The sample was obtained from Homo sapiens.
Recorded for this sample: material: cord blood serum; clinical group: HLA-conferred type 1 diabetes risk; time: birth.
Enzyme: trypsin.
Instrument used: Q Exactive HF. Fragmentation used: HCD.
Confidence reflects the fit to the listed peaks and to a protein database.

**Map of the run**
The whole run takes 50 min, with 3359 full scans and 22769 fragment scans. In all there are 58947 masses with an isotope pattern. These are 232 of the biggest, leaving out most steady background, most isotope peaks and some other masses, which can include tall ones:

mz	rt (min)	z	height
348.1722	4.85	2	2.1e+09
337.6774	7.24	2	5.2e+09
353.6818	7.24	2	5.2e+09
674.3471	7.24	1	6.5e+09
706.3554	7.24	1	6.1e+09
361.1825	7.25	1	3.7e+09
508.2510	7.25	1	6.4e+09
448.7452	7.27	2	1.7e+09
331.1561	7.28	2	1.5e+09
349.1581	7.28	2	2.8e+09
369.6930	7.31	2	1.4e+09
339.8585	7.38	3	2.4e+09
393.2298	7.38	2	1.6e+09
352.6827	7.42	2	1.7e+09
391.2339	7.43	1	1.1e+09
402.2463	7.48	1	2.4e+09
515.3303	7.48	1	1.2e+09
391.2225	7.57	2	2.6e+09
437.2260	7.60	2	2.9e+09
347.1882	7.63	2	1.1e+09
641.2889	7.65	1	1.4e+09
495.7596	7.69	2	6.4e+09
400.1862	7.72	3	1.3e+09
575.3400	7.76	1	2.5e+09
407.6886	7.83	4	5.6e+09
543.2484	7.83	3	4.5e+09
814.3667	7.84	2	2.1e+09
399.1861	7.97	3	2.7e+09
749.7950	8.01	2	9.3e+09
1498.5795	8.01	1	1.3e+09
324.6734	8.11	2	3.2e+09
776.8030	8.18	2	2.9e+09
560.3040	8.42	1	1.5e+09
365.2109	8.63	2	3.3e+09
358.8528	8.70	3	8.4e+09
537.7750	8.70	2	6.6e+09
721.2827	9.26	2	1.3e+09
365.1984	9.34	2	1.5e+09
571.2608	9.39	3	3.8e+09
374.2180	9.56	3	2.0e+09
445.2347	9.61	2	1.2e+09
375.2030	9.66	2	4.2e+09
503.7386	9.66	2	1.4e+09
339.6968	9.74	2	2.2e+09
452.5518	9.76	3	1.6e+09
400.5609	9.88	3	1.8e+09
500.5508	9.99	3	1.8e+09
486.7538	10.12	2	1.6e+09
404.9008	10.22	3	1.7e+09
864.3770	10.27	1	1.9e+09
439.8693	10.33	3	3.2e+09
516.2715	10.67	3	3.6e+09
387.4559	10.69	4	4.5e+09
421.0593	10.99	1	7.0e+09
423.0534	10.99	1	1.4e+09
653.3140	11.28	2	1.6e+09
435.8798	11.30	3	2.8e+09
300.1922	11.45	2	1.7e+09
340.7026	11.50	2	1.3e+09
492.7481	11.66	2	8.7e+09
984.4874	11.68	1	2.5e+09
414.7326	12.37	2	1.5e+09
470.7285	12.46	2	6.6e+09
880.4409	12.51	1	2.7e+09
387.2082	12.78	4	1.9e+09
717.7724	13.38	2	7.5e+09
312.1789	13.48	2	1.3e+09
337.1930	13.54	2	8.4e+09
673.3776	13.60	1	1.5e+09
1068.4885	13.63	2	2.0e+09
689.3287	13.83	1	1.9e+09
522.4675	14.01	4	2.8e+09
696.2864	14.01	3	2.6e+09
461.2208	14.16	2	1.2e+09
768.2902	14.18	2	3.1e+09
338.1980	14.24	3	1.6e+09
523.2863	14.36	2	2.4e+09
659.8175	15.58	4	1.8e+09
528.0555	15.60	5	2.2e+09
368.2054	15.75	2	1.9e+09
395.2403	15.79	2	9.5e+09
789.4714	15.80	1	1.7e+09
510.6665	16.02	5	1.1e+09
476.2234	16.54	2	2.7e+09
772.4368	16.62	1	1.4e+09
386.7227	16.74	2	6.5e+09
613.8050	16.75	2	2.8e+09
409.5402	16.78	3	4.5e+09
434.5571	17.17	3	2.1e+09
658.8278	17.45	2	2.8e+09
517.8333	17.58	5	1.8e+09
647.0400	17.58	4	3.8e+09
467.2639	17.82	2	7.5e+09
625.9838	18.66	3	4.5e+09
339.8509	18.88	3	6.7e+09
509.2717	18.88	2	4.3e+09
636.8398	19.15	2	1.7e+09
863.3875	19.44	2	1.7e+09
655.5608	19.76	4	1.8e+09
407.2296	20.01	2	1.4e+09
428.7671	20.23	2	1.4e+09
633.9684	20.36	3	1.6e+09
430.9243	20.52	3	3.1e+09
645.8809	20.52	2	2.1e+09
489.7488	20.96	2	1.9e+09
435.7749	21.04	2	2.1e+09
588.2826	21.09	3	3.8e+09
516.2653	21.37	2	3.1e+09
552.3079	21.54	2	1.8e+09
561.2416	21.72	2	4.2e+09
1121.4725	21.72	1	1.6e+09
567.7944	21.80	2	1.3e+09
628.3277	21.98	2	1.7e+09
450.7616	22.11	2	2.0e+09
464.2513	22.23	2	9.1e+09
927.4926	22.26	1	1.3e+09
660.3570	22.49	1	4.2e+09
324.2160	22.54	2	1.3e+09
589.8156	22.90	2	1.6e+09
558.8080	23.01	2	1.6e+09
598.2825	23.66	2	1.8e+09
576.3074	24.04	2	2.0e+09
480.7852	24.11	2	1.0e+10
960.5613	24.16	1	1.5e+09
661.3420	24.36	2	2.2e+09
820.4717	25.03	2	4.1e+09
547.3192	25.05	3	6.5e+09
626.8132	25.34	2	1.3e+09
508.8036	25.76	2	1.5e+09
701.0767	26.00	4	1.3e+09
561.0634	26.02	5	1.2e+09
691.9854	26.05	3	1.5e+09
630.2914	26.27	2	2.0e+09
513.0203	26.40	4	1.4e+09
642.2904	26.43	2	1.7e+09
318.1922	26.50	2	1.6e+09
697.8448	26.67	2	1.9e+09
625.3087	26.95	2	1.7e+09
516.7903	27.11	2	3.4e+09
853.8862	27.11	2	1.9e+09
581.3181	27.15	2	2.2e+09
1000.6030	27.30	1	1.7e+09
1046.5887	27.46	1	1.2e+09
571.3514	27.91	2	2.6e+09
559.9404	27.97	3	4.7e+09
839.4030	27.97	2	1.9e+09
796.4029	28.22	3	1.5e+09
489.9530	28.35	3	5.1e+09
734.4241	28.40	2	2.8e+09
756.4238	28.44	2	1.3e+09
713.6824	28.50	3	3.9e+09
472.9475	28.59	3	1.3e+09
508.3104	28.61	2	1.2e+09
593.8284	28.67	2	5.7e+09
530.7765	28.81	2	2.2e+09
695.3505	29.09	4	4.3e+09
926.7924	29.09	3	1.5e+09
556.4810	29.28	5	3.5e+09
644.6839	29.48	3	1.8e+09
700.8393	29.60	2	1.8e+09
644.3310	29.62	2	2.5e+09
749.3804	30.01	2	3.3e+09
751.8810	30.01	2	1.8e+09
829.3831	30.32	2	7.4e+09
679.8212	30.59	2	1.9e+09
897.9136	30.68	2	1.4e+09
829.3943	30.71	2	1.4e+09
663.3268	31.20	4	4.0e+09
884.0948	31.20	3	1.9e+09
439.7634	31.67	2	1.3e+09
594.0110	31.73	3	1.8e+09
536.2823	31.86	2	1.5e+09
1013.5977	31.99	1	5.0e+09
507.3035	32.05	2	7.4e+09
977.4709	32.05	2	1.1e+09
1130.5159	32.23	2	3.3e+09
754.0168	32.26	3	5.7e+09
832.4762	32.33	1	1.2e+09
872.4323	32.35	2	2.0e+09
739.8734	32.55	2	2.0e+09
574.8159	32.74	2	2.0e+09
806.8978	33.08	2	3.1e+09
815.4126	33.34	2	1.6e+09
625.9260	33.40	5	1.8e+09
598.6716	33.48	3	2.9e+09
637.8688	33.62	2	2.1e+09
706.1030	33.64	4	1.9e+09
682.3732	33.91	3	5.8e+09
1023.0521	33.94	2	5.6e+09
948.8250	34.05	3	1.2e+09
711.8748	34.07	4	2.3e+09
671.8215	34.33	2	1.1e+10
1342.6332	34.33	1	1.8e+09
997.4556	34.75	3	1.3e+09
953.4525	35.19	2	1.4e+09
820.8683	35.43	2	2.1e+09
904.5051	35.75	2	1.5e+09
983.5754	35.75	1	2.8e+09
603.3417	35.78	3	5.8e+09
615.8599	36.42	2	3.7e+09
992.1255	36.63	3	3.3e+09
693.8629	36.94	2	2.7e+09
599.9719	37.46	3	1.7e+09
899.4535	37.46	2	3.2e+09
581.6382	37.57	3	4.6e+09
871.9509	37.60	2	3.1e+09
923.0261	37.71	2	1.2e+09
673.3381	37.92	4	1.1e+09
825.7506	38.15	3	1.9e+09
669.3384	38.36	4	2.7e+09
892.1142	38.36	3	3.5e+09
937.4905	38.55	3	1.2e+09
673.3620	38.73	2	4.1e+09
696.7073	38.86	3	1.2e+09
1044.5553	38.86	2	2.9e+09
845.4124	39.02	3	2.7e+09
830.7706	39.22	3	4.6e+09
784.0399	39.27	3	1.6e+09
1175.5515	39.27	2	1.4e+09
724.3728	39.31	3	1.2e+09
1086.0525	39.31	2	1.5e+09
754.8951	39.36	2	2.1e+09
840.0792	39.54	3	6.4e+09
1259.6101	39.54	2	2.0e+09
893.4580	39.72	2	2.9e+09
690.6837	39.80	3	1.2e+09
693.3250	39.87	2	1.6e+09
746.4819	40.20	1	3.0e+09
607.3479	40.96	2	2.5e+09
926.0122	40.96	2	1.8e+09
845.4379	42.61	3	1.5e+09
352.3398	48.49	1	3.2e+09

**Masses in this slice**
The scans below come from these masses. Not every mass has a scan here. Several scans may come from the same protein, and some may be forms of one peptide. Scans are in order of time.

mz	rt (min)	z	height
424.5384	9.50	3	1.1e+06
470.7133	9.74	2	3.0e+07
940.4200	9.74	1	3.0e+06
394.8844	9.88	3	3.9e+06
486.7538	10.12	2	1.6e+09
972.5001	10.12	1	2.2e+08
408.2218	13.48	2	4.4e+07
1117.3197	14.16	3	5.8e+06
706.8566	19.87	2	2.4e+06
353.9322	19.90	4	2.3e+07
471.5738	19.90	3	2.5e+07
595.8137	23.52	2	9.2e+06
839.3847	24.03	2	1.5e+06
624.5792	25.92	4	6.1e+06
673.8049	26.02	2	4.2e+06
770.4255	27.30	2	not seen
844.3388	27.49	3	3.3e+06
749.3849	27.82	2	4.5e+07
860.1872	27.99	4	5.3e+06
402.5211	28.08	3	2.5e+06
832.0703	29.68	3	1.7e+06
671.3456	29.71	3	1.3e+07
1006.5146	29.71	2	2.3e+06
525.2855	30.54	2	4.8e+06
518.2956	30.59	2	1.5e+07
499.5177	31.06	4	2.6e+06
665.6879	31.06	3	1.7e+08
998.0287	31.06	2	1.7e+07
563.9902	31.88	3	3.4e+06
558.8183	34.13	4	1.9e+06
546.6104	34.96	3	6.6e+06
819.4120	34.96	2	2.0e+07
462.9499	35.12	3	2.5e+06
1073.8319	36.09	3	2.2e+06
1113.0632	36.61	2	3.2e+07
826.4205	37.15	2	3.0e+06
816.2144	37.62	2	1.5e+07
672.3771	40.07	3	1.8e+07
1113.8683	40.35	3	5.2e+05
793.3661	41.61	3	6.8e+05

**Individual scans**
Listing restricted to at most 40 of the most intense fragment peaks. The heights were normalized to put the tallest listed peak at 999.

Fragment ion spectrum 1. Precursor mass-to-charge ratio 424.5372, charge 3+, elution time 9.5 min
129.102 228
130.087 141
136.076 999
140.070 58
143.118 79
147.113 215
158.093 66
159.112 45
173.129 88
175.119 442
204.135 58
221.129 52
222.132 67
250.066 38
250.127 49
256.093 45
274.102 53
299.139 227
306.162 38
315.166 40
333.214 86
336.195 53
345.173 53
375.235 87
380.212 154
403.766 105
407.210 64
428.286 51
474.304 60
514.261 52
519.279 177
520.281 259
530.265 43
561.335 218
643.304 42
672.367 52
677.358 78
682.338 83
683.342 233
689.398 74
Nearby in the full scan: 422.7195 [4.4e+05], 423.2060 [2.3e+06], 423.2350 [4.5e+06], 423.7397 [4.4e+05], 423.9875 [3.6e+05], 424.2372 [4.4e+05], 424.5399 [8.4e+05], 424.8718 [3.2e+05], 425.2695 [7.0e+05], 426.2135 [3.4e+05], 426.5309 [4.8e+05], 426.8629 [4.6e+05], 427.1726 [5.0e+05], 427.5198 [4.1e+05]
Matched peaks: -
Peptide call: none found

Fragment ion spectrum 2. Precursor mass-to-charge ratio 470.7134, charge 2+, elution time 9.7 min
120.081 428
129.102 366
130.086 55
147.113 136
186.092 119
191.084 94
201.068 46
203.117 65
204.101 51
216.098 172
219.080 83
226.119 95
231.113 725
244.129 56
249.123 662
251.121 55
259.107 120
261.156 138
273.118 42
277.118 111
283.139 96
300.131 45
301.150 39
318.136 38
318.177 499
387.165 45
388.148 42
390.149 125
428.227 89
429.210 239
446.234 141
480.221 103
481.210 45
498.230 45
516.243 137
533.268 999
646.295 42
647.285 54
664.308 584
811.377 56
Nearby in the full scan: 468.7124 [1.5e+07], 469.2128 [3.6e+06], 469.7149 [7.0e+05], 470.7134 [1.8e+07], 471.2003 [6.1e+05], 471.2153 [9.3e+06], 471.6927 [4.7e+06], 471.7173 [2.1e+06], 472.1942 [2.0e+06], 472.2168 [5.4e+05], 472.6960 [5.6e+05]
Matched peaks:
mz,ion
147.113,y1 +K
261.156,y2 +N
318.177,y3 +G
446.234,y4 +Q
533.268,y5 +S
664.308,y6 +M
811.377,y7 +F
277.118,b2 +EF
129.102,y1-18
130.086,y1-17
244.129,y2-17
301.150,y3-17
428.227,y4-18
429.210,y4-17
516.243,y5-17
646.295,y6-18
647.285,y6-17
259.107,b2-18
390.149,b3-18
249.123,a2
191.084,MS-28 internal
201.068,MS-18 internal
216.098,SQ internal
219.080,MS internal
273.118,SQG internal
300.131,QGN internal
387.165,SQGN internal
120.081,Imm-F
Peptide call: EFMSQGNK
Estimated confidence: 0.99
From: Complement C1r subcomponent (C1R, P00736)

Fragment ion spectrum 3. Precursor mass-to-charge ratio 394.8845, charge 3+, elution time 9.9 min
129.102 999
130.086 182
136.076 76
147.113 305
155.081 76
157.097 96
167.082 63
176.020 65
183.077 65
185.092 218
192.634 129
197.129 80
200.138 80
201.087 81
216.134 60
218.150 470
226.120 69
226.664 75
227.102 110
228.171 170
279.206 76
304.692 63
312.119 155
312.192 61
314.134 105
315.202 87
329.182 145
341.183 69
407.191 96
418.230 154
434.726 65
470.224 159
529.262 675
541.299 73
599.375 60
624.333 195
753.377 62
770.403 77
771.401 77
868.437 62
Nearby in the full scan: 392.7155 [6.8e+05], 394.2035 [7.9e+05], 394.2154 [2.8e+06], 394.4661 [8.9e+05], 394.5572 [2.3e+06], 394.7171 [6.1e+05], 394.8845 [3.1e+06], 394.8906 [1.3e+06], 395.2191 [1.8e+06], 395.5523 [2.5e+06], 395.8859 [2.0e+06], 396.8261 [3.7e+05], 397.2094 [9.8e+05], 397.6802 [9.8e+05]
Matched peaks:
mz,ion
147.113,y1 +K
218.150,y2 +A
418.230,y4 +AE
529.262,y5 +Q[Ammonia-loss]
868.437,y8 +PEL
434.726,y8(2+)
228.171,b2 +VK
315.202,b3 +S
541.299,b5 +PE
129.102,y1-18
130.086,y1-17
200.138,y2-18
329.182,y3-18
624.333,y6-18
753.377,y7-18
155.081,Q[Ammonia-loss]A-28 internal
157.097,SP-28 internal
167.082,SP-18 internal
183.077,Q[Ammonia-loss]A internal
185.092,SP internal
201.087,AE internal
216.134,KS internal
227.102,PE internal
312.119,Q[Ammonia-loss]AE internal
314.134,SPE internal
Peptide call: VKSPELQ[Ammonia-loss]AEAK
Estimated confidence: 0.75
Other possibilities: other (prob. 0.25)
From: Apolipoprotein A-II (APOA2, P02652), if the peptide is right

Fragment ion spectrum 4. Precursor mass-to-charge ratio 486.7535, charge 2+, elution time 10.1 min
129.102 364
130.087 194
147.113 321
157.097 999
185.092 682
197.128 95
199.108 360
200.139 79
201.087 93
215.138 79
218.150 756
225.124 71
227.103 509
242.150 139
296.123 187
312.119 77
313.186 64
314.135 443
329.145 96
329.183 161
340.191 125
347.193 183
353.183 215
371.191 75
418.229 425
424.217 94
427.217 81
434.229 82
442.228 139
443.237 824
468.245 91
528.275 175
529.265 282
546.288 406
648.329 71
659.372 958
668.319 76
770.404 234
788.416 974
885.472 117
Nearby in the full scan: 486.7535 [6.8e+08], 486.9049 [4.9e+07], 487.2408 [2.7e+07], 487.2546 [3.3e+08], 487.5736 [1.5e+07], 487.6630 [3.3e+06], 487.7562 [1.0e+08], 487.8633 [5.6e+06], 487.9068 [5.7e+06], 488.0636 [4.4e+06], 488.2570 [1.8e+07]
Matched peaks:
mz,ion
147.113,y1 +K
218.150,y2 +A
347.193,y3 +E
418.229,y4 +A
546.288,y5 +Q
659.372,y6 +L
788.416,y7 +E
885.472,y8 +P
443.237,y8(2+)
185.092,b2 +SP
314.135,b3 +E
427.217,b4 +L
129.102,y1-18
130.087,y1-17
200.139,y2-18
329.183,y3-18
528.275,y5-18
529.265,y5-17
770.404,y7-18
434.229,y8-18(2+)
296.123,b3-18
157.097,a2
199.108,PE-28 internal
201.087,AE internal
227.103,PE internal
242.150,LQ internal
313.186,LQA internal
329.145,QAE internal
353.183,ELQ-18 internal
371.191,ELQ internal
442.228,ELQA internal
468.245,PELQ internal
Peptide call: SPELQAEAK
Estimated confidence: 0.99
From: Apolipoprotein A-II (APOA2, P02652)

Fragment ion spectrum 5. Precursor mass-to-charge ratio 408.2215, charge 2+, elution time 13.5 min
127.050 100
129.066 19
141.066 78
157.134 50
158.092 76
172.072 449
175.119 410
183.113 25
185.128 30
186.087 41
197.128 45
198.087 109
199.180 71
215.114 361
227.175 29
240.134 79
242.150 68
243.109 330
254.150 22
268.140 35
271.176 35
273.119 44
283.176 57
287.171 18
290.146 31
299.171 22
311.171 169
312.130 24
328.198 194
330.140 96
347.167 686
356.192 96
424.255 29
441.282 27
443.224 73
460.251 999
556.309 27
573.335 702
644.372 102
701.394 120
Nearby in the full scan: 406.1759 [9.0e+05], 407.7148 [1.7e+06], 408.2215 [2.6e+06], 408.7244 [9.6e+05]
Matched peaks:
mz,ion
175.119,y1 +R
290.146,y2 +D
347.167,y3 +G
460.251,y4 +L
573.335,y5 +L
287.171,y5(2+)
644.372,y6 +A
701.394,y7 +G
172.072,b3 +GGG
243.109,b4 +A
356.192,b5 +L
158.092,y1-17
273.119,y2-17
330.140,y3-17
443.224,y4-17
556.309,y5-17
215.114,a4
328.198,a5
129.066,GA internal
157.134,AL-28 internal
185.128,AL internal
186.087,GGA internal
199.180,LL-28 internal
227.175,LL internal
242.150,GAL internal
299.171,GGAL internal
Peptide call: GGGALLGDR
Estimated confidence: 0.99
From: Complement C1r subcomponent (C1R, P00736) (or a close relative)

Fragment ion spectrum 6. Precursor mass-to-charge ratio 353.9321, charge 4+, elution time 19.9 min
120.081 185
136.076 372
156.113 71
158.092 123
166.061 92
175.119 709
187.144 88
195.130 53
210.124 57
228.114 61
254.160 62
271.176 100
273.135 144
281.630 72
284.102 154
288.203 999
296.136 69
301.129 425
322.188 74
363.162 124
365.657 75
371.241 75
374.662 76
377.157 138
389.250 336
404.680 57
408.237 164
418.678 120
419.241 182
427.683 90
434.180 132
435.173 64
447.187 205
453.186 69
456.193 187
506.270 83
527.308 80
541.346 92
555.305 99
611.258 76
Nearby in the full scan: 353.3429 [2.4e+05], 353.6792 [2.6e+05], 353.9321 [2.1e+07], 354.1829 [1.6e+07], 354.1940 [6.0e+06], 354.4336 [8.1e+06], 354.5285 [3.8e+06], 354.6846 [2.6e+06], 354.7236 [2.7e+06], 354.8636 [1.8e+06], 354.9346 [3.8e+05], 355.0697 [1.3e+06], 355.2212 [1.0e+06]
Matched peaks:
mz,ion
175.119,y1 +R
288.203,y2 +L
389.250,y3 +T
195.130,y3(2+)
301.129,b2 +YH
377.157,b5(2+) +WEH
427.683,b6(2+) +T
456.193,b7(2+) +G
158.092,y1-17
271.176,y2-17
371.241,y3-18
541.346,y5-18
418.678,b6-18(2+)
447.187,b7-18(2+)
273.135,a2
296.136,HTG internal
453.186,HWE internal
136.076,Imm-Y
Peptide call: YHWEHTGLTLR
Estimated confidence: 0.99
From: Apolipoprotein B-100 (APOB, P04114)

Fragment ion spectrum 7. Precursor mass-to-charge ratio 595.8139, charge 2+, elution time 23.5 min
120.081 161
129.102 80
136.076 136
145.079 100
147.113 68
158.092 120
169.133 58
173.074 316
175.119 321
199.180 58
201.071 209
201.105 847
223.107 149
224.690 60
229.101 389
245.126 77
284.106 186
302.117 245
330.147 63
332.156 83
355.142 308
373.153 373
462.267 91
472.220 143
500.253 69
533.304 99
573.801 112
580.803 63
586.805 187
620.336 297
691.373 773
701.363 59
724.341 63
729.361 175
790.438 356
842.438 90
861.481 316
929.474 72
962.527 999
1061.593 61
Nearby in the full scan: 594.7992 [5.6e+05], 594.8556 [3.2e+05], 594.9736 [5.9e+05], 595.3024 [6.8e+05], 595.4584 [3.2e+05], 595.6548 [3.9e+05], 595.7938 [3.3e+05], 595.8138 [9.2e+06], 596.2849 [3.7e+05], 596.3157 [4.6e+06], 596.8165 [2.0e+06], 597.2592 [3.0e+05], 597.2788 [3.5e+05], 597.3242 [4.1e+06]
Matched peaks: -
Peptide call: unidentified

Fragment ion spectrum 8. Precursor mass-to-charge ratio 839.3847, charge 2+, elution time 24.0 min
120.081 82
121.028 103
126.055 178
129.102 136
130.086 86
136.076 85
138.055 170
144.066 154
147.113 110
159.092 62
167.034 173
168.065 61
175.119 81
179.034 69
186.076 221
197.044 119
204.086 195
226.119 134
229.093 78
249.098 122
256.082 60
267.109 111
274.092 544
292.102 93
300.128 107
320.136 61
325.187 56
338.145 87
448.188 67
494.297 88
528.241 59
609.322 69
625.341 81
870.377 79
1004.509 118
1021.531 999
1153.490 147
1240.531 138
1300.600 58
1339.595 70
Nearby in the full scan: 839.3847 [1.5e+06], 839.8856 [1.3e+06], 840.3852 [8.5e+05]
Matched peaks:
mz,ion
147.113,y1 +K
494.297,y4 +FVT
609.322,y5 +D
229.093,b2 +NN
300.128,b3 +A
528.241,b5 +LD
129.102,y1-18
130.086,y1-17
138.055,ox HexNAc fragment
144.066,ox HexNAc fragment
168.065,ox HexNAc-2H2O
186.076,ox HexNAc-H2O
204.086,ox HexNAc
274.092,ox NeuAc-H2O
292.102,ox NeuAc
1021.531,Y0
120.081,Imm-F
Peptide call: NNALDFVT[Glycan:O-HexNAc1Hex1NeuAc1]K
Estimated confidence: 0.90
From: Apolipoprotein B-100 (APOB, P04114)

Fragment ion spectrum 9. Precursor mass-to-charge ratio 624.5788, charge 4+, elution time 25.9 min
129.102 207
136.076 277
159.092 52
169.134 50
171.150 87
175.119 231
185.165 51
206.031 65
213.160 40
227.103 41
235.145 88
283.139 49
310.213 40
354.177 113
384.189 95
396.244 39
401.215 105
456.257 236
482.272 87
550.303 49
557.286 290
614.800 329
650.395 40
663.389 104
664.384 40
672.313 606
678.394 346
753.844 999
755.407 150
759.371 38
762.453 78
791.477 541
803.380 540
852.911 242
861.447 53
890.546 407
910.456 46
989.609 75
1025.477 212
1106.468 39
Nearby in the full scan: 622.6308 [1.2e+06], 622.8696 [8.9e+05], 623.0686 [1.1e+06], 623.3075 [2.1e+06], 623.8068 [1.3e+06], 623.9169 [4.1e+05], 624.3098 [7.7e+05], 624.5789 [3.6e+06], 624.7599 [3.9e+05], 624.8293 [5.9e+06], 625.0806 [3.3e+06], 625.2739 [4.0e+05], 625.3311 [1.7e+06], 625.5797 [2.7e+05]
Matched peaks:
mz,ion
175.119,y1 +R
401.215,y3 +PE
755.407,y7
456.257,y8(2+) +R
557.286,y10(2+) +SD
614.800,y11(2+) +D
672.313,y12(2+) +D
753.844,y13(2+) +Y
803.380,y14(2+) +V
852.911,y15(2+) +V
482.272,b5
678.394,b7 +PV
791.477,b8 +L
396.244,b8(2+)
890.546,b9 +V
989.609,b10 +V
384.189,y3-17
650.395,a7
185.165,VL-28 internal
213.160,VL internal
227.103,PE internal
283.139,PGQ internal
310.213,PVL internal
354.177,PGQA internal
550.303,PGQAPV internal
136.076,Imm-Y
Peptide call: KPGQAPVLVVYDDSDRPSGIPER
Estimated confidence: 0.99
From: Immunoglobulin lambda variable 3-21 (IGLV3-21, P80748)

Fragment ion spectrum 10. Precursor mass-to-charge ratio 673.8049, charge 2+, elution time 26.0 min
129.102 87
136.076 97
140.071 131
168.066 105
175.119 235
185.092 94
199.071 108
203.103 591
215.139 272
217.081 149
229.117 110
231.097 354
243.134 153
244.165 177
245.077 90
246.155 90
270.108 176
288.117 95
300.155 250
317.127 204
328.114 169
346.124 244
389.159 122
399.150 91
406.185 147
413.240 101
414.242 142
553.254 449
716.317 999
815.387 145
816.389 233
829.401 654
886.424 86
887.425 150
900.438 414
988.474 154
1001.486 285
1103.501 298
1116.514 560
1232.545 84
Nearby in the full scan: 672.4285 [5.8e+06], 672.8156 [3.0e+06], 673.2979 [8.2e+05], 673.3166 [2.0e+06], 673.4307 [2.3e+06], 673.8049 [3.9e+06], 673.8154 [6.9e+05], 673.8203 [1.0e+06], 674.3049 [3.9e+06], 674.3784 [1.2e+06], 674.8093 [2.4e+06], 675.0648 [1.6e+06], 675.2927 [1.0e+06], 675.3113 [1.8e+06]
Matched peaks:
mz,ion
175.119,y1 +R
246.155,y2 +A
406.185,y3 +C[Carbamidomethyl]
553.254,y4 +F
716.317,y5 +Y
829.401,y6 +L
900.438,y7 +A
1001.486,y8 +T
1116.514,y9 +D
231.097,b2 +SE[Methyl]
346.124,b3 +D
389.159,y3-17
328.114,b3-18
203.103,a2
199.071,DT-18 internal
217.081,DT internal
270.108,DTA-18 internal
288.117,DTA internal
136.076,Imm-Y
Peptide call: SE[Methyl]DTALYFC[Carbamidomethyl]AR
Estimated confidence: 0.85
Other possibilities: other (prob. 0.15)

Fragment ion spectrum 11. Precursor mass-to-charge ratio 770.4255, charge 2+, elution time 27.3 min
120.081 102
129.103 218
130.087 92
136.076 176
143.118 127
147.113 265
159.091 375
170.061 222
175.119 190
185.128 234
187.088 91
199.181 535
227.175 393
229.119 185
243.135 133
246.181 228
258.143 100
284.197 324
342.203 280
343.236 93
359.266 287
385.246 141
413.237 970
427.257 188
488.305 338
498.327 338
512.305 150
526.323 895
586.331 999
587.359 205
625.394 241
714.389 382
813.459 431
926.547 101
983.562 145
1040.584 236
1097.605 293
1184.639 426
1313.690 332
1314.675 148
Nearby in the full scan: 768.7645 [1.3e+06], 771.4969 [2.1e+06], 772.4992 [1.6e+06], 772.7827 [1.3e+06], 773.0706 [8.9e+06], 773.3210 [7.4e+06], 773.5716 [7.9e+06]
Matched peaks:
mz,ion
147.113,y1 +K
586.331,y6
714.389,y7 +Q
813.459,y8 +V
926.547,y9 +L
983.562,y10 +G
1040.584,y11 +G
1097.605,y12 +G
1184.639,y13 +S
1313.690,y14 +E
227.175,b2 +LL
129.103,y1-18
130.087,y1-17
199.181,a2
Peptide call: LLESGGGLVQPGGS[Formyl]LK
Estimated confidence: 0.85
Other possibilities: other (prob. 0.15)

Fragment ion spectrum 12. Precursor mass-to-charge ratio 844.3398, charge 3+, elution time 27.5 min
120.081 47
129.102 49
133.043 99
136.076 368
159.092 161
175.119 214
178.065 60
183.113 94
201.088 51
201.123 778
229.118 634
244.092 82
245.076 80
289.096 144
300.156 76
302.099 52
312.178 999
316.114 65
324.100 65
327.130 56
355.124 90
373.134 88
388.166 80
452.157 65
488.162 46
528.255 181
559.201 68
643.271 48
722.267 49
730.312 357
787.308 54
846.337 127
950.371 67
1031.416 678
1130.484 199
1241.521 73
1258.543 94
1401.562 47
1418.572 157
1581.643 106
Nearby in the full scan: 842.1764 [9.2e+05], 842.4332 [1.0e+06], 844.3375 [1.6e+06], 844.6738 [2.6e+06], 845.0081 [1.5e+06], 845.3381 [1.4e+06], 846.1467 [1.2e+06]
Matched peaks:
mz,ion
643.271,y6
730.312,y7 +S
1031.416,y9 +WD
1130.484,y10 +V
1258.543,y11 +Q
1418.572,y12 +C[Carbamidomethyl]
1581.643,y13 +Y
229.118,b2 +VE
300.156,b3 +A
787.308,b8
950.371,b9 +Y
1241.521,y11-17
1401.562,y12-17
201.123,a2
201.088,EA internal
244.092,AGD internal
245.076,DE internal
289.096,C[Carbamidomethyl]Q internal
302.099,GDE internal
316.114,DEA internal
324.100,YC[Carbamidomethyl] internal
388.166,C[Carbamidomethyl]QV internal
133.043,Imm-C(cam)
136.076,Imm-Y
159.092,Imm-W
Peptide call: VEAGDEADYYC[Carbamidomethyl]QVWDSSSDHPT
Estimated confidence: 0.90
From: Immunoglobulin lambda variable 3-21 (IGLV3-21, P80748)

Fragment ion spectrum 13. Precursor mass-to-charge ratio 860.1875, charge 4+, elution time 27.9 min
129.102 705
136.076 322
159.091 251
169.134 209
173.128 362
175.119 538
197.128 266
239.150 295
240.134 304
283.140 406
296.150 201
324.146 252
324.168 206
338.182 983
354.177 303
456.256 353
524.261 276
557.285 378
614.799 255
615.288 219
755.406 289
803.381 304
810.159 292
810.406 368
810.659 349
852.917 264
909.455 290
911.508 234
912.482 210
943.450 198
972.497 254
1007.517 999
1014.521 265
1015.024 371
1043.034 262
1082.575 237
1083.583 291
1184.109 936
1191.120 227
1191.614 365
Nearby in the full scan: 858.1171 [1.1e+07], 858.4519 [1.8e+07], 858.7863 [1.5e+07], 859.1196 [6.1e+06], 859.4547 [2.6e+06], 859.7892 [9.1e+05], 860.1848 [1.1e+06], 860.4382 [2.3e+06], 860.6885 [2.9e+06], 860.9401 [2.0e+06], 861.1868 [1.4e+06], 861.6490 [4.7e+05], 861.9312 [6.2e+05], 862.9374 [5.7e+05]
Matched peaks: -
Peptide call: no confident match

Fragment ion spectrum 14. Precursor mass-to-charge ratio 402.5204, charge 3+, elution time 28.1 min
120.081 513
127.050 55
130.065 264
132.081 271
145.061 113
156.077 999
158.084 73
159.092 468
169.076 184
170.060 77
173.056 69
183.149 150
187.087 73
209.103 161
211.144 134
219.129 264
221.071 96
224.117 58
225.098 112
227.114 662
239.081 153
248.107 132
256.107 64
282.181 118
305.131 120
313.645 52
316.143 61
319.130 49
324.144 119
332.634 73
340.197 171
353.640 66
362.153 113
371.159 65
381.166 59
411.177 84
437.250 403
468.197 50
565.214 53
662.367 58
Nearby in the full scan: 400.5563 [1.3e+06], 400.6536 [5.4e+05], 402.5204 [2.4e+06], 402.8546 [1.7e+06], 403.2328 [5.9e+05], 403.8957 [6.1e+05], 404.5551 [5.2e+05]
Matched peaks:
mz,ion
156.077,y1 +H
227.114,y2 +A
340.197,y3 +I
437.250,y4 +P
219.129,y4(2+)
173.056,b2 +DG
209.103,y2-18
565.214,b5-18
145.061,a2
183.149,PI-28 internal
211.144,PI internal
225.098,HS internal
282.181,PIA internal
324.144,WH internal
381.166,GWH internal
411.177,WHS internal
468.197,GWHS internal
159.092,Imm-W
Peptide call: DGWHSWPIAH
Estimated confidence: 0.99
From: Hemopexin (HPX, P02790)

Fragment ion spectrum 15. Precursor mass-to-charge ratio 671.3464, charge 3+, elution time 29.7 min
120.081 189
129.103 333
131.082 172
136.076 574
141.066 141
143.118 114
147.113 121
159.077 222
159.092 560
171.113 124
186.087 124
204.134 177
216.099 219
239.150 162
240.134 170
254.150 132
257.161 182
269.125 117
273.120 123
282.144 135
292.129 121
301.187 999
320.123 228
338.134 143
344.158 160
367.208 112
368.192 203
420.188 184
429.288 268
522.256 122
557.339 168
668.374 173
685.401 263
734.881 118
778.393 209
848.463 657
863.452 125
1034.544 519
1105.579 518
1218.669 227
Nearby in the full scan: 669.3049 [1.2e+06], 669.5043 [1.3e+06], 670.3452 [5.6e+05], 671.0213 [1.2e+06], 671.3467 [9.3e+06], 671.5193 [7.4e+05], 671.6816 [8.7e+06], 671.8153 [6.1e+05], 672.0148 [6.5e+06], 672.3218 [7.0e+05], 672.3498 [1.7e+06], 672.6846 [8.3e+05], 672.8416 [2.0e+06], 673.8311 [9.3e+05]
Matched peaks:
mz,ion
147.113,y1 +K
204.134,y2 +G
301.187,y3 +P
429.288,y4 +K
557.339,y5 +Q
685.401,y6 +Q
848.463,y7 +Y
1034.544,y8 +W
1105.579,y9 +A
1218.669,y10 +L
734.881,y12(2+) +SY
778.393,y13(2+) +S
863.452,y15(2+) +GI
159.077,b2 +AS
344.158,b4 +QG
129.103,y1-18
668.374,y6-17
141.066,b2-18
269.125,b3-18
131.082,a2
143.118,GI-28 internal
171.113,GI internal
186.087,QG internal
216.099,SQ internal
257.161,QK internal
273.120,SQG internal
292.129,YQ internal
320.123,SSY-18 internal
338.134,SSY internal
420.188,YQQ internal
136.076,Imm-Y
159.092,Imm-W
Peptide call: ASQGISSYLAWYQQKPGK
Estimated confidence: 0.99
From: Immunoglobulin kappa variable 1-8 (IGKV1-8, A0A0C4DH67) (or a close relative)

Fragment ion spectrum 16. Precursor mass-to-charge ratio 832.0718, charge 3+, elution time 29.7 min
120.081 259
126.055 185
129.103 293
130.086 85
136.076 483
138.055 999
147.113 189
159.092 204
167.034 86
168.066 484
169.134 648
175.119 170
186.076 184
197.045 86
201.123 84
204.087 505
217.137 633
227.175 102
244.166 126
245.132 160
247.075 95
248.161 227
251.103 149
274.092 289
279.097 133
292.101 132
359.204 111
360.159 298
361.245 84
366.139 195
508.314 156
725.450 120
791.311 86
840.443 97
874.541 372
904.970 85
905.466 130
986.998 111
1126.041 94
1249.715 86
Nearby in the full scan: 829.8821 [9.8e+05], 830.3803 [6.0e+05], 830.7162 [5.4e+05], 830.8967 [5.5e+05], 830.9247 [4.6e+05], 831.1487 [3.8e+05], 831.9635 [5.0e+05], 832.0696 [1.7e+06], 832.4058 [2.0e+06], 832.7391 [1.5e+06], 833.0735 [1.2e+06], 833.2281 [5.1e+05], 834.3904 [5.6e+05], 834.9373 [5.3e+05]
Matched peaks:
mz,ion
147.113,y1 +K
248.161,y2 +T
361.245,y3 +I
508.314,y4 +F
874.541,y8
840.443,y15(2+)
904.970,y16(2+) +E
245.132,b2 +IM
360.159,b3 +D
129.103,y1-18
130.086,y1-17
217.137,a2
120.081,Imm-F
136.076,Imm-Y
905.466,y16(2+) iso1
Peptide call: IMDYYETNSQC[Carbamidomethyl]SKPGIVFITK
Estimated confidence: 0.99
From: C-C motif chemokine 14 (CCL14, Q16627)

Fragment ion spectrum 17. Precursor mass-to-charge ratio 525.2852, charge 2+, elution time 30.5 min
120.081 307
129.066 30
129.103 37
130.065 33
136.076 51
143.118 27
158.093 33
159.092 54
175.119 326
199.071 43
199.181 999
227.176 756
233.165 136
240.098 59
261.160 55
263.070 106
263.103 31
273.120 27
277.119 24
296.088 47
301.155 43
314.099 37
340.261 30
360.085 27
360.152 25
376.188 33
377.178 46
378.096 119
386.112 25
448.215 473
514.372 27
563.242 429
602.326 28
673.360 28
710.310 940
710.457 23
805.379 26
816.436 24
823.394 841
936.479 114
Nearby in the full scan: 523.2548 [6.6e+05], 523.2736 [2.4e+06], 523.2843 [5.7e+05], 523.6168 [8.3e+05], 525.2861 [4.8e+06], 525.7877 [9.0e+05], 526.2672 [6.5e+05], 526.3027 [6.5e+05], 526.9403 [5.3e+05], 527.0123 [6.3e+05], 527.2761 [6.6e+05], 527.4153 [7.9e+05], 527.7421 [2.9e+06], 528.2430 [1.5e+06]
Matched peaks:
mz,ion
175.119,y1 +R
377.178,y3 +SD
448.215,y4 +A
710.310,y6 +S[Formyl]F
823.394,y7 +I
936.479,y8 +L
227.176,b2 +LL
340.261,b3 +I
158.093,y1-17
273.120,y2-17
360.152,y3-17
805.379,y7-18
199.181,a2
263.103,S[Formyl]F internal
376.188,IS[Formyl]F internal
120.081,Imm-F
Peptide call: LLIS[Formyl]FASDR
Estimated confidence: 0.85
Other possibilities: other (prob. 0.15)
From: ATP-binding cassette sub-family C member 2 (ABCC2, Q92887)

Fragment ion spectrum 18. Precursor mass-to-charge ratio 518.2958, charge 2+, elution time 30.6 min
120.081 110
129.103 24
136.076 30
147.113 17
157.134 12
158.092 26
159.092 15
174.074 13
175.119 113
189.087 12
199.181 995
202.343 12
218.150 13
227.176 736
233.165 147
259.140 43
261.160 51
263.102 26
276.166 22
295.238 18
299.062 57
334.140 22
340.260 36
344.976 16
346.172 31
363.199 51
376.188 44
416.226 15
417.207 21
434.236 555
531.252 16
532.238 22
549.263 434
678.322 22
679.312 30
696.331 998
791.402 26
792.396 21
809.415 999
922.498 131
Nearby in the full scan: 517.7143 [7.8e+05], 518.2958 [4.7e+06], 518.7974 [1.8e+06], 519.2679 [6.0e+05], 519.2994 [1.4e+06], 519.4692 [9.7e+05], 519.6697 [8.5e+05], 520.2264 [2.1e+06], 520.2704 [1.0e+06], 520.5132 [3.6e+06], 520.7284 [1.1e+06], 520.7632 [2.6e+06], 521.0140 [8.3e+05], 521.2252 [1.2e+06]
Matched peaks:
mz,ion
175.119,y1 +R
549.263,y5
696.331,y6 +F
809.415,y7 +L
922.498,y8 +L
227.176,b2 +IL
340.260,b3 +L
158.092,y1-17
531.252,y5-18
532.238,y5-17
678.322,y6-18
791.402,y7-18
792.396,y7-17
199.181,a2
233.165,LF-28 internal
261.160,LF internal
120.081,Imm-F
Peptide call: ILLFTS[Formyl]TGR
Estimated confidence: 0.65
Other possibilities: other (prob. 0.35)

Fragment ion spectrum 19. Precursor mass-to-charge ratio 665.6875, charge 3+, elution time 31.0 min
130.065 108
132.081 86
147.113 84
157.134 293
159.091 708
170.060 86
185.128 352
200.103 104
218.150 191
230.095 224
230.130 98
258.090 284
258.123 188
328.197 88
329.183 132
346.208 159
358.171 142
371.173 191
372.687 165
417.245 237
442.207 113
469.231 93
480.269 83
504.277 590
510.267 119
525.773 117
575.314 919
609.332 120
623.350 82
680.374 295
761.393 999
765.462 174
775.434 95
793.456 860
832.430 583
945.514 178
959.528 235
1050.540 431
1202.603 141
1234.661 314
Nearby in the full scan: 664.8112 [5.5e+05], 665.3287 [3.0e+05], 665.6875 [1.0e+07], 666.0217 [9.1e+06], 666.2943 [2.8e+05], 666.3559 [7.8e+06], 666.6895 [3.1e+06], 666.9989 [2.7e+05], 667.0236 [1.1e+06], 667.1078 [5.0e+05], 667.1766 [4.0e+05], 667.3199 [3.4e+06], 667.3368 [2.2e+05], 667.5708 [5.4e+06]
Matched peaks:
mz,ion
147.113,y1 +K
218.150,y2 +A
346.208,y3 +Q
417.245,y4 +A
504.277,y5 +S
575.314,y6 +A
761.393,y7 +W
832.430,y8 +A
945.514,y9 +L
1202.603,y11 +PC[Carbamidomethyl]
185.128,b2 +LA
623.350,b6
680.374,b7 +G
793.456,b8 +L
1050.540,b10 +PC[Carbamidomethyl]
525.773,b10(2+)
1234.661,b12 +LA
328.197,y3-18
329.183,y3-17
372.687,y7-17(2+)
157.134,a2
765.462,a8
200.103,AQ internal
230.095,PC[Carbamidomethyl]-28 internal
230.130,AW-28 internal
258.090,PC[Carbamidomethyl] internal
258.123,AW internal
358.171,ASAQ internal
371.173,LPC[Carbamidomethyl] internal
159.091,Imm-W
Peptide call: LAVTTHGLPC[Carbamidomethyl]LAWASAQAK
Estimated confidence: 0.99
From: Prothrombin (F2, P00734)

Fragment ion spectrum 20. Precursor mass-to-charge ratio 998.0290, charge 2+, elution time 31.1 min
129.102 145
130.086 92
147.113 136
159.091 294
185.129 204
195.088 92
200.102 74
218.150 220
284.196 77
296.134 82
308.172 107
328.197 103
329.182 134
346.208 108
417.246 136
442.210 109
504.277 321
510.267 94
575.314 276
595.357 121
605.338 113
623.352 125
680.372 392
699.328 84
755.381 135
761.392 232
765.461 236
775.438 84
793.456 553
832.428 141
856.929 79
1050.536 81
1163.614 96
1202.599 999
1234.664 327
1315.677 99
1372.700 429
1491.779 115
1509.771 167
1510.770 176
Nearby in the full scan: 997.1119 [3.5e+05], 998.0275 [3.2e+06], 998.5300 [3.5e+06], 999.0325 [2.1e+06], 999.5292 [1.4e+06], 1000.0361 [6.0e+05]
The same neutral mass as scan 19, at another charge and at about the same time. Shared peaks include scan 19's y2, y3, y4, y5, y6, y7, y8 and y11.
Matched peaks:
mz,ion
147.113,y1 +K
218.150,y2 +A
346.208,y3 +Q
417.246,y4 +A
504.277,y5 +S
575.314,y6 +A
761.392,y7 +W
832.428,y8 +A
1202.599,y11 +PC[Carbamidomethyl]L
1315.677,y12 +L
1372.700,y13 +G
1509.771,y14 +H
755.381,y14(2+)
185.129,b2 +LA
284.196,b3 +V
623.352,b6 +TTH
680.372,b7 +G
793.456,b8 +L
1050.536,b10 +PC[Carbamidomethyl]
1163.614,b11 +L
1234.664,b12 +A
1491.779,b14 +WA
129.102,y1-18
130.086,y1-17
328.197,y3-18
329.182,y3-17
605.338,b6-18
775.438,b8-18
595.357,a6
765.461,a8
195.088,HG internal
200.102,AQ internal
296.134,THG internal
308.172,HGL internal
442.210,PC[Carbamidomethyl]LA internal
699.328,PC[Carbamidomethyl]LAWA internal
159.091,Imm-W
1510.770,y14 iso1
Peptide call: LAVTTHGLPC[Carbamidomethyl]LAWASAQAK
Estimated confidence: 0.99
From: Prothrombin (F2, P00734)

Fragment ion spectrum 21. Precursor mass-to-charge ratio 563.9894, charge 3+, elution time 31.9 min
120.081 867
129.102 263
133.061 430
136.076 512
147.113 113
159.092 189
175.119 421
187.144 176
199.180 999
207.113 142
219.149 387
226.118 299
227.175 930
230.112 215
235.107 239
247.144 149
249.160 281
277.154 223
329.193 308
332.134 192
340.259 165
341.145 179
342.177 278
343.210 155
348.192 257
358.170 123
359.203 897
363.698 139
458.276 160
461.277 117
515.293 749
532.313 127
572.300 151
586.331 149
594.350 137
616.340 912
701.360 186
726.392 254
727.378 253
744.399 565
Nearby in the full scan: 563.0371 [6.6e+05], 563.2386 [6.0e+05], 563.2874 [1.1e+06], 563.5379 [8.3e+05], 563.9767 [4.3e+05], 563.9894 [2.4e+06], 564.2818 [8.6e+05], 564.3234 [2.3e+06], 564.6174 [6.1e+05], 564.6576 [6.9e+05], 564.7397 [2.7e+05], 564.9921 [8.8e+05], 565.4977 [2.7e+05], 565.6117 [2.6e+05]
Matched peaks: -
Peptide call: not identified

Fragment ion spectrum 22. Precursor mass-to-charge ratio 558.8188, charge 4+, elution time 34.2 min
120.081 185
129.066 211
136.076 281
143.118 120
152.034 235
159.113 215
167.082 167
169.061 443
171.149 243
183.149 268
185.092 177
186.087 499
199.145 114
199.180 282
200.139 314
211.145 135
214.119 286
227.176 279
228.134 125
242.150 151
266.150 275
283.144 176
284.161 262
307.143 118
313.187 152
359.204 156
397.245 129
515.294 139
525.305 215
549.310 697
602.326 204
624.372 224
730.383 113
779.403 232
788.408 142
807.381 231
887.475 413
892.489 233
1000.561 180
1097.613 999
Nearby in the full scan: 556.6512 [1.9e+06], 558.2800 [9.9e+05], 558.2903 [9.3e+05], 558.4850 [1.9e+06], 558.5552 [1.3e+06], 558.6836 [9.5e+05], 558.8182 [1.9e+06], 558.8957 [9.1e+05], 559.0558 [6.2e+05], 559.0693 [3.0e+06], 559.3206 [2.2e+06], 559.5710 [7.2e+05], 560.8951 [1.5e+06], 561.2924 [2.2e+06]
Matched peaks:
mz,ion
307.143,y2 +C[Carbamidomethyl]K
788.408,y6
887.475,y7 +V
1000.561,y8 +I
1097.613,y9 +P
549.310,y9(2+)
186.087,b2 +GQ
283.144,b3 +P
169.061,b2-17
266.150,PSV-18 internal
284.161,PSV internal
313.187,VVN internal
397.245,PSVL internal
525.305,PSVLQ internal
624.372,PSVLQV internal
Peptide call: GQPSVLQVVNLPIVERPVC[Carbamidomethyl]K
Estimated confidence: 0.90
From: Prothrombin (F2, P00734)

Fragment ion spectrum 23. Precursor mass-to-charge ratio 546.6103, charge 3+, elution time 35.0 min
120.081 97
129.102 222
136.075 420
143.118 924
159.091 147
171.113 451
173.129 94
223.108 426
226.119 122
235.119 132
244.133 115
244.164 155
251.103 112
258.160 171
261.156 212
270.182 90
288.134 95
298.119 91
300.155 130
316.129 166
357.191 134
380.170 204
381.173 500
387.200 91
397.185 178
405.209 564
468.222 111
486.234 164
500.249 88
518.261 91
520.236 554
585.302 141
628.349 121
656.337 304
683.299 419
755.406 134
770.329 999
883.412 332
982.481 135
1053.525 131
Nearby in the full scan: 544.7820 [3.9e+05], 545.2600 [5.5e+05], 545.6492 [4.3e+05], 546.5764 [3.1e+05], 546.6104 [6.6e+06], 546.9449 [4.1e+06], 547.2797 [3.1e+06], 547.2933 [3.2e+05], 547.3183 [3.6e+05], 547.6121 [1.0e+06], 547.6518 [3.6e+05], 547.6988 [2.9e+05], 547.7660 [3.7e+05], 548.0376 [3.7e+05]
Matched peaks:
mz,ion
261.156,y2 +NK
405.209,y4 +GS
520.236,y5 +D
683.299,y6 +Y
770.329,y7 +S
883.412,y8 +I
982.481,y9 +V
1053.525,y10 +A
171.113,b2 +GL
300.155,b3 +E
486.234,b4 +W
585.302,b5 +V
656.337,b6 +A
755.406,b7 +V
129.102,y1-18
387.200,y4-18
518.261,y10-18(2+)
468.222,b4-18
143.118,a2
628.349,a6
223.108,SY-28 internal
251.103,SY internal
270.182,VAV internal
288.134,EW-28 internal
298.119,EW-18 internal
316.129,EW internal
357.191,WVA internal
136.075,Imm-Y
159.091,Imm-W
Peptide call: GLEWVAVISYDGSNK
Estimated confidence: 0.99
From: Immunoglobulin heavy variable 3-30-3 (IGHV3-30-3, P0DP02) (or a close relative)

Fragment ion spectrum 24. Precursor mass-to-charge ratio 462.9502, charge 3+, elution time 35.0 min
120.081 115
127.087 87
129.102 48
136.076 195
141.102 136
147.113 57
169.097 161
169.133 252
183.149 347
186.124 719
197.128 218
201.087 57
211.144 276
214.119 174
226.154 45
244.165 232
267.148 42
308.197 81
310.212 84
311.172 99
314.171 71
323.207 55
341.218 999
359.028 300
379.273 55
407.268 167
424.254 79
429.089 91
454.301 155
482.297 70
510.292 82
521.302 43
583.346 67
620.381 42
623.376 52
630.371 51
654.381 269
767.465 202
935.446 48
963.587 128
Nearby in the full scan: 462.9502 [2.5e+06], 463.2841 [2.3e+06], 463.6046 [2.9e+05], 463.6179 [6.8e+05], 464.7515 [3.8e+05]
Matched peaks:
mz,ion
147.113,y1 +K
244.165,y2 +P
341.218,y3 +P
454.301,y4 +L
583.346,y5 +E
654.381,y6 +A
767.465,y7 +I
963.587,y9 +PV
482.297,y9(2+)
214.119,b2 +NV
311.172,b3 +P
424.254,b4 +L
521.302,b5 +P
620.381,b6 +V
129.102,y1-18
226.154,y2-18
323.207,y3-18
186.124,a2
169.133,VP-28 internal
183.149,PL-28 internal
197.128,VP internal
201.087,AE internal
211.144,PL internal
308.197,PLP internal
310.212,VPL internal
314.171,IAE internal
407.268,VPLP internal
510.292,PVIAE internal
623.376,PVIAEL internal
Peptide call: NVPLPVIAELPPK
Estimated confidence: 0.99
From: Immunoglobulin heavy constant mu (IGHM, P01871) (or a close relative)

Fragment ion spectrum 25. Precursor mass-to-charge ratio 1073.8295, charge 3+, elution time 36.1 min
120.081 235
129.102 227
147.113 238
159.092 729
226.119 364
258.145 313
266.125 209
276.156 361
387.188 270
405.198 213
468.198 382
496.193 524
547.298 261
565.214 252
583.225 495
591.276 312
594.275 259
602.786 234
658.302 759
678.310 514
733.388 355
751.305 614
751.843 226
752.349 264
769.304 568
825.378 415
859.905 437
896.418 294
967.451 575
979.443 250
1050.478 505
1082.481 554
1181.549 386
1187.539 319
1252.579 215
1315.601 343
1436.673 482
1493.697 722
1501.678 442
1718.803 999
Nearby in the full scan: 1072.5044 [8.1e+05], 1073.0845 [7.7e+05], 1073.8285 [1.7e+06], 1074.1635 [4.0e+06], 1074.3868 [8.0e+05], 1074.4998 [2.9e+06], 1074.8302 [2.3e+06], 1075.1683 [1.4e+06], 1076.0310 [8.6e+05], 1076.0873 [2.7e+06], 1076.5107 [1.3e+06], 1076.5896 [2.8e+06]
Matched peaks:
mz,ion
147.113,y1 +K
276.156,y2 +E
405.198,y3 +E
591.276,y4 +W
678.310,y5 +S
825.378,y6 +F
896.418,y7 +A
967.451,y8 +A
1082.481,y9 +D
1181.549,y10 +V
1252.579,y11 +A
1436.673,y13 +PS
1493.697,y14 +G
1718.803,y16 +PQ
859.905,y16(2+)
496.193,b4
583.225,b5 +S
769.304,b6 +W
979.443,b8 +PI
1050.478,b9 +A
1187.539,b10 +H
594.275,b10(2+)
1315.601,b11 +Q
658.302,b11(2+)
1501.678,b12 +W
129.102,y1-18
258.145,y2-18
387.188,y3-18
565.214,b5-18
468.198,a4
226.119,PQ internal
266.125,HQ internal
547.298,PIAHQ internal
120.081,Imm-F
159.092,Imm-W
Peptide call: DGWHSWPIAHQWPQGPSAVDAAFSWEEK
Estimated confidence: 0.99
From: Hemopexin (HPX, P02790)

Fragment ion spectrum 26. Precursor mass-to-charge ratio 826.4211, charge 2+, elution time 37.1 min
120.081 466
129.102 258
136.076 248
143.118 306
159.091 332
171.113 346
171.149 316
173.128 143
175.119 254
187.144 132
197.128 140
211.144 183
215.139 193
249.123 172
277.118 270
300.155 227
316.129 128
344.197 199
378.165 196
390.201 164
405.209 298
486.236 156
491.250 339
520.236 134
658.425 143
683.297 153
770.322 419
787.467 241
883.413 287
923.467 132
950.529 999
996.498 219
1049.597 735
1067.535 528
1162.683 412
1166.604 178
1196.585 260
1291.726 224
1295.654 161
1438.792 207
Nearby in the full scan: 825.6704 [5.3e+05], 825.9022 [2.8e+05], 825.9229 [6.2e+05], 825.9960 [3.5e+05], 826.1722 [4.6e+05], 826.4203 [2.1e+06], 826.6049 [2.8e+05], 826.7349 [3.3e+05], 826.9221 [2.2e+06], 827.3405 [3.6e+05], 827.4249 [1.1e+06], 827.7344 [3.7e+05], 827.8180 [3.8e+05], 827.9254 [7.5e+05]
Matched peaks: -
Peptide call: none found

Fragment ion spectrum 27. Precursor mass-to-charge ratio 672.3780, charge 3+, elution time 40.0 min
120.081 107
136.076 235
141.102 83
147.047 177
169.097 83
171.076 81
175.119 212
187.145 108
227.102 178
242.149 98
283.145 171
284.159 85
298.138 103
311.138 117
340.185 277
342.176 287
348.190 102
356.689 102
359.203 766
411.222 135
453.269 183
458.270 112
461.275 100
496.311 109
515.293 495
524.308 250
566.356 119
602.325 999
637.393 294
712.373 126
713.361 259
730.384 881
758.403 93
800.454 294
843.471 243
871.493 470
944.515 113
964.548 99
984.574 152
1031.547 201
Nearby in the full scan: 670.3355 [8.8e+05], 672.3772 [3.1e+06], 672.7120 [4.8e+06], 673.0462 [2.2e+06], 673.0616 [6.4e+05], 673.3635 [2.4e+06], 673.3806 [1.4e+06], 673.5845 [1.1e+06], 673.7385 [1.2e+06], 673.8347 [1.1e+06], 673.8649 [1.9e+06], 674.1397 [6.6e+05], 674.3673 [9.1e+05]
Matched peaks:
mz,ion
175.119,y1 +R
359.203,y3 +PS
458.270,y4 +V
515.293,y5 +G
602.325,y6 +S
730.384,y7 +Q
843.471,y8 +L
944.515,y9 +T
1031.547,y10 +S
169.097,b2 +AP
342.176,y3-17
712.373,y7-18
713.361,y7-17
356.689,y7-18(2+)
141.102,a2
242.149,LQ internal
284.159,VPS internal
348.190,IYA internal
461.275,LIYA internal
136.076,Imm-Y
Peptide call: APK[Carbamyl]LLIYAASTLQSGVPSR
Estimated confidence: 0.80
Other possibilities: [Carbamyl]-APKLLIYAASTLQSGVPSR (prob. 0.10)
Too few site-determining ions to place the modification firmly.
From: Immunoglobulin kappa variable 1-8 (IGKV1-8, A0A0C4DH67) (or a close relative)

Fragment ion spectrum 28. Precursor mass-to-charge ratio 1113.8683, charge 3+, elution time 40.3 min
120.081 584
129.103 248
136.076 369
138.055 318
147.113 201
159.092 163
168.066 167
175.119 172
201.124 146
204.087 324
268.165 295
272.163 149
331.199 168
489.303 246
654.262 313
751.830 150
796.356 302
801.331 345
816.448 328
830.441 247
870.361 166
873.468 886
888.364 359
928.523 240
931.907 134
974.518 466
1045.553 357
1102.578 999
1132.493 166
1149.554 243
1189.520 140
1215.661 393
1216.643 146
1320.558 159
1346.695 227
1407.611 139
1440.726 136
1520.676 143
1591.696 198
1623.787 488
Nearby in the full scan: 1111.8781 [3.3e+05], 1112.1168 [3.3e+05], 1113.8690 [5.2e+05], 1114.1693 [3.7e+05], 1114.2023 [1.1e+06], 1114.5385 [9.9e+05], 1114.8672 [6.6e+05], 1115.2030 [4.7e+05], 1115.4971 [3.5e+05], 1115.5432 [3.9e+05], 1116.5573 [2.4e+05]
Matched peaks:
mz,ion
147.113,y1 +K
489.303,y4 +TQI
816.448,y7 +PTE
873.468,y8 +G
974.518,y9 +T
1045.553,y10 +A
1102.578,y11 +G
1215.661,y12 +L
1346.695,y13 +M
654.262,b6
801.331,b7 +F
888.364,b8 +S
1132.493,b10 +PF
1189.520,b11 +G
1320.558,b12 +M
1520.676,b14 +SL
1591.696,b15 +A
796.356,b15(2+)
129.103,y1-18
870.361,b8-18
751.830,b14-18(2+)
931.907,b18-18(2+)
201.124,SL internal
272.163,SLA internal
120.081,Imm-F
Peptide call: HDGNMVFSPFGMSLAMTGLMLGATGPTETQIK
Estimated confidence: 0.99
From: Protein Z-dependent protease inhibitor (SERPINA10, Q9UK55)

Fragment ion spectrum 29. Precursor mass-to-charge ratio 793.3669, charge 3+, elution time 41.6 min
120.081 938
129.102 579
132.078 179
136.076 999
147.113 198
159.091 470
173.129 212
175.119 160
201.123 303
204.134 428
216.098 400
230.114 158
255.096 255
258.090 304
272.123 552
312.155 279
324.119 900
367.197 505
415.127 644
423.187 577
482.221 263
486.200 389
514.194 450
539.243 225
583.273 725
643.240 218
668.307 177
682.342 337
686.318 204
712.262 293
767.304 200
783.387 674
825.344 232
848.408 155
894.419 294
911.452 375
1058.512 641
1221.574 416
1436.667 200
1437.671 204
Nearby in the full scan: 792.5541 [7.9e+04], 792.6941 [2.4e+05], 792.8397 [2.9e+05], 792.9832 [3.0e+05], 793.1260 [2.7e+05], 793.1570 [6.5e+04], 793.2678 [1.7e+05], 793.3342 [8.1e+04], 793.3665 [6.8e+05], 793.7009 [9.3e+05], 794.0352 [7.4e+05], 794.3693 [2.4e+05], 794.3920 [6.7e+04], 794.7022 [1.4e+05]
Matched peaks:
mz,ion
147.113,y1 +K
204.134,y2 +G
367.197,y3 +Y
482.221,y4 +D
583.273,y5 +T
682.342,y6 +V
783.387,y7 +T
911.452,y8 +Q
1058.512,y9 +F
1221.574,y10 +Y
1436.667,y12 +SQ
255.096,b2 +[Formyl]-EP
415.127,b3 +C[Carbamidomethyl]
514.194,b4 +V
643.240,b5 +E
129.102,y1-18
894.419,y8-17
712.262,b6-18
825.344,b7-18
486.200,a4
173.129,SL-28 internal
201.123,SL internal
216.098,SQ internal
230.114,QT internal
258.090,PC[Carbamidomethyl] internal
686.318,PC[Carbamidomethyl]VESL internal
120.081,Imm-F
136.076,Imm-Y
1437.671,y12 iso1
Peptide call: [Formyl]-EPC[Carbamidomethyl]VESLVSQYFQTVTDYGK
Estimated confidence: 0.90
From: Apolipoprotein A-II (APOA2, P02652)

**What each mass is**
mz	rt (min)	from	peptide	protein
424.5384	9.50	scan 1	unassigned	-
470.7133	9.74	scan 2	EFMSQGNK	C1R
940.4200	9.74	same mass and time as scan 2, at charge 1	EFMSQGNK	C1R
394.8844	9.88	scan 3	VKSPELQ[Ammonia-loss]AEAK (uncertain)	APOA2, if the peptide is right
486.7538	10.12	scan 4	SPELQAEAK	APOA2
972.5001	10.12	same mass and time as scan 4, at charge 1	SPELQAEAK	APOA2
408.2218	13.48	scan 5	GGGALLGDR	C1R (or a close relative)
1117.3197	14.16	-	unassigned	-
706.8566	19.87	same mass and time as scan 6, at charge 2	YHWEHTGLTLR	APOB
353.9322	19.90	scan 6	YHWEHTGLTLR	APOB
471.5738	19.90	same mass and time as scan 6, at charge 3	YHWEHTGLTLR	APOB
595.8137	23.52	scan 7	unassigned	-
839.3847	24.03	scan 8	NNALDFVT[Glycan:O-HexNAc1Hex1NeuAc1]K	APOB
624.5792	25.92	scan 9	KPGQAPVLVVYDDSDRPSGIPER	IGLV3-21
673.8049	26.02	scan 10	SE[Methyl]DTALYFC[Carbamidomethyl]AR	-
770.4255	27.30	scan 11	LLESGGGLVQPGGS[Formyl]LK	-
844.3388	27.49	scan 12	VEAGDEADYYC[Carbamidomethyl]QVWDSSSDHPT	IGLV3-21
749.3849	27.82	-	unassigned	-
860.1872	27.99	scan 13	unassigned	-
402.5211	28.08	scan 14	DGWHSWPIAH	HPX
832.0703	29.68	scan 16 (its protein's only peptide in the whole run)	IMDYYETNSQC[Carbamidomethyl]SKPGIVFITK	CCL14 (rests on one peptide)
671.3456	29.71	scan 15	ASQGISSYLAWYQQKPGK	IGKV1-8 (or a close relative)
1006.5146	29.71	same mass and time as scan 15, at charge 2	ASQGISSYLAWYQQKPGK	IGKV1-8 (or a close relative)
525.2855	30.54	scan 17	LLIS[Formyl]FASDR	ABCC2
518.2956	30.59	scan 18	ILLFTS[Formyl]TGR (uncertain)	-
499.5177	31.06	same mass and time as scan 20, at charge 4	LAVTTHGLPC[Carbamidomethyl]LAWASAQAK	F2
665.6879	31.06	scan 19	LAVTTHGLPC[Carbamidomethyl]LAWASAQAK	F2
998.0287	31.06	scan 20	LAVTTHGLPC[Carbamidomethyl]LAWASAQAK	F2
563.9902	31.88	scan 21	unassigned	-
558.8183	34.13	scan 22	GQPSVLQVVNLPIVERPVC[Carbamidomethyl]K	F2
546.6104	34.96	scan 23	GLEWVAVISYDGSNK	IGHV3-30-3 (or a close relative)
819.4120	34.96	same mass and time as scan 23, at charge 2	GLEWVAVISYDGSNK	IGHV3-30-3 (or a close relative)
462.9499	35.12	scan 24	NVPLPVIAELPPK	IGHM (or a close relative)
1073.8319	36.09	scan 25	DGWHSWPIAHQWPQGPSAVDAAFSWEEK	HPX
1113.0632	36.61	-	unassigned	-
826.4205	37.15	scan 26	unassigned	-
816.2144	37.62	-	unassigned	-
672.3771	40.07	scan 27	APK[Carbamyl]LLIYAASTLQSGVPSR (site uncertain)	IGKV1-8 (or a close relative)
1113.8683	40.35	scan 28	HDGNMVFSPFGMSLAMTGLMLGATGPTETQIK	SERPINA10
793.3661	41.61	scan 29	[Formyl]-EPC[Carbamidomethyl]VESLVSQYFQTVTDYGK	APOA2

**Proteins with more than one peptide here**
- Scans 2 and 5: 2 peptides of Complement C1r subcomponent (C1R, P00736). These scans cover residues 104-111 and 487-495 of its 705 residues. 1 of the peptides could also come from a close relative.
- Scans 4 and 29: 2 peptides of Apolipoprotein A-II (APOA2, P02652). These scans cover residues 27-46 and 54-62 of its 100 residues. Scan 3 may belong here too.
- Scans 6 and 8: 2 peptides of Apolipoprotein B-100 (APOB, P04114). These scans cover residues 3213-3221 and 4088-4098 of its 4563 residues.
- Scans 9 and 12: 2 peptides of Immunoglobulin lambda variable 3-21 (IGLV3-21, P80748). These scans cover residues 57-79 and 96-117 of its 117 residues.
- Scans 14 and 25: 2 peptides of Hemopexin (HPX, P02790). These scans cover residues 290-317 of its 462 residues.
- Scans 15 and 27: 2 peptides of Immunoglobulin kappa variable 1-8 (IGKV1-8, A0A0C4DH67). These scans cover residues 45-81 of its 115 residues. Each could also come from a close relative.
- Scans 19, 20 and 22: 2 peptides of Prothrombin (F2, P00734). These scans cover residues 225-243 and 518-537 of its 622 residues.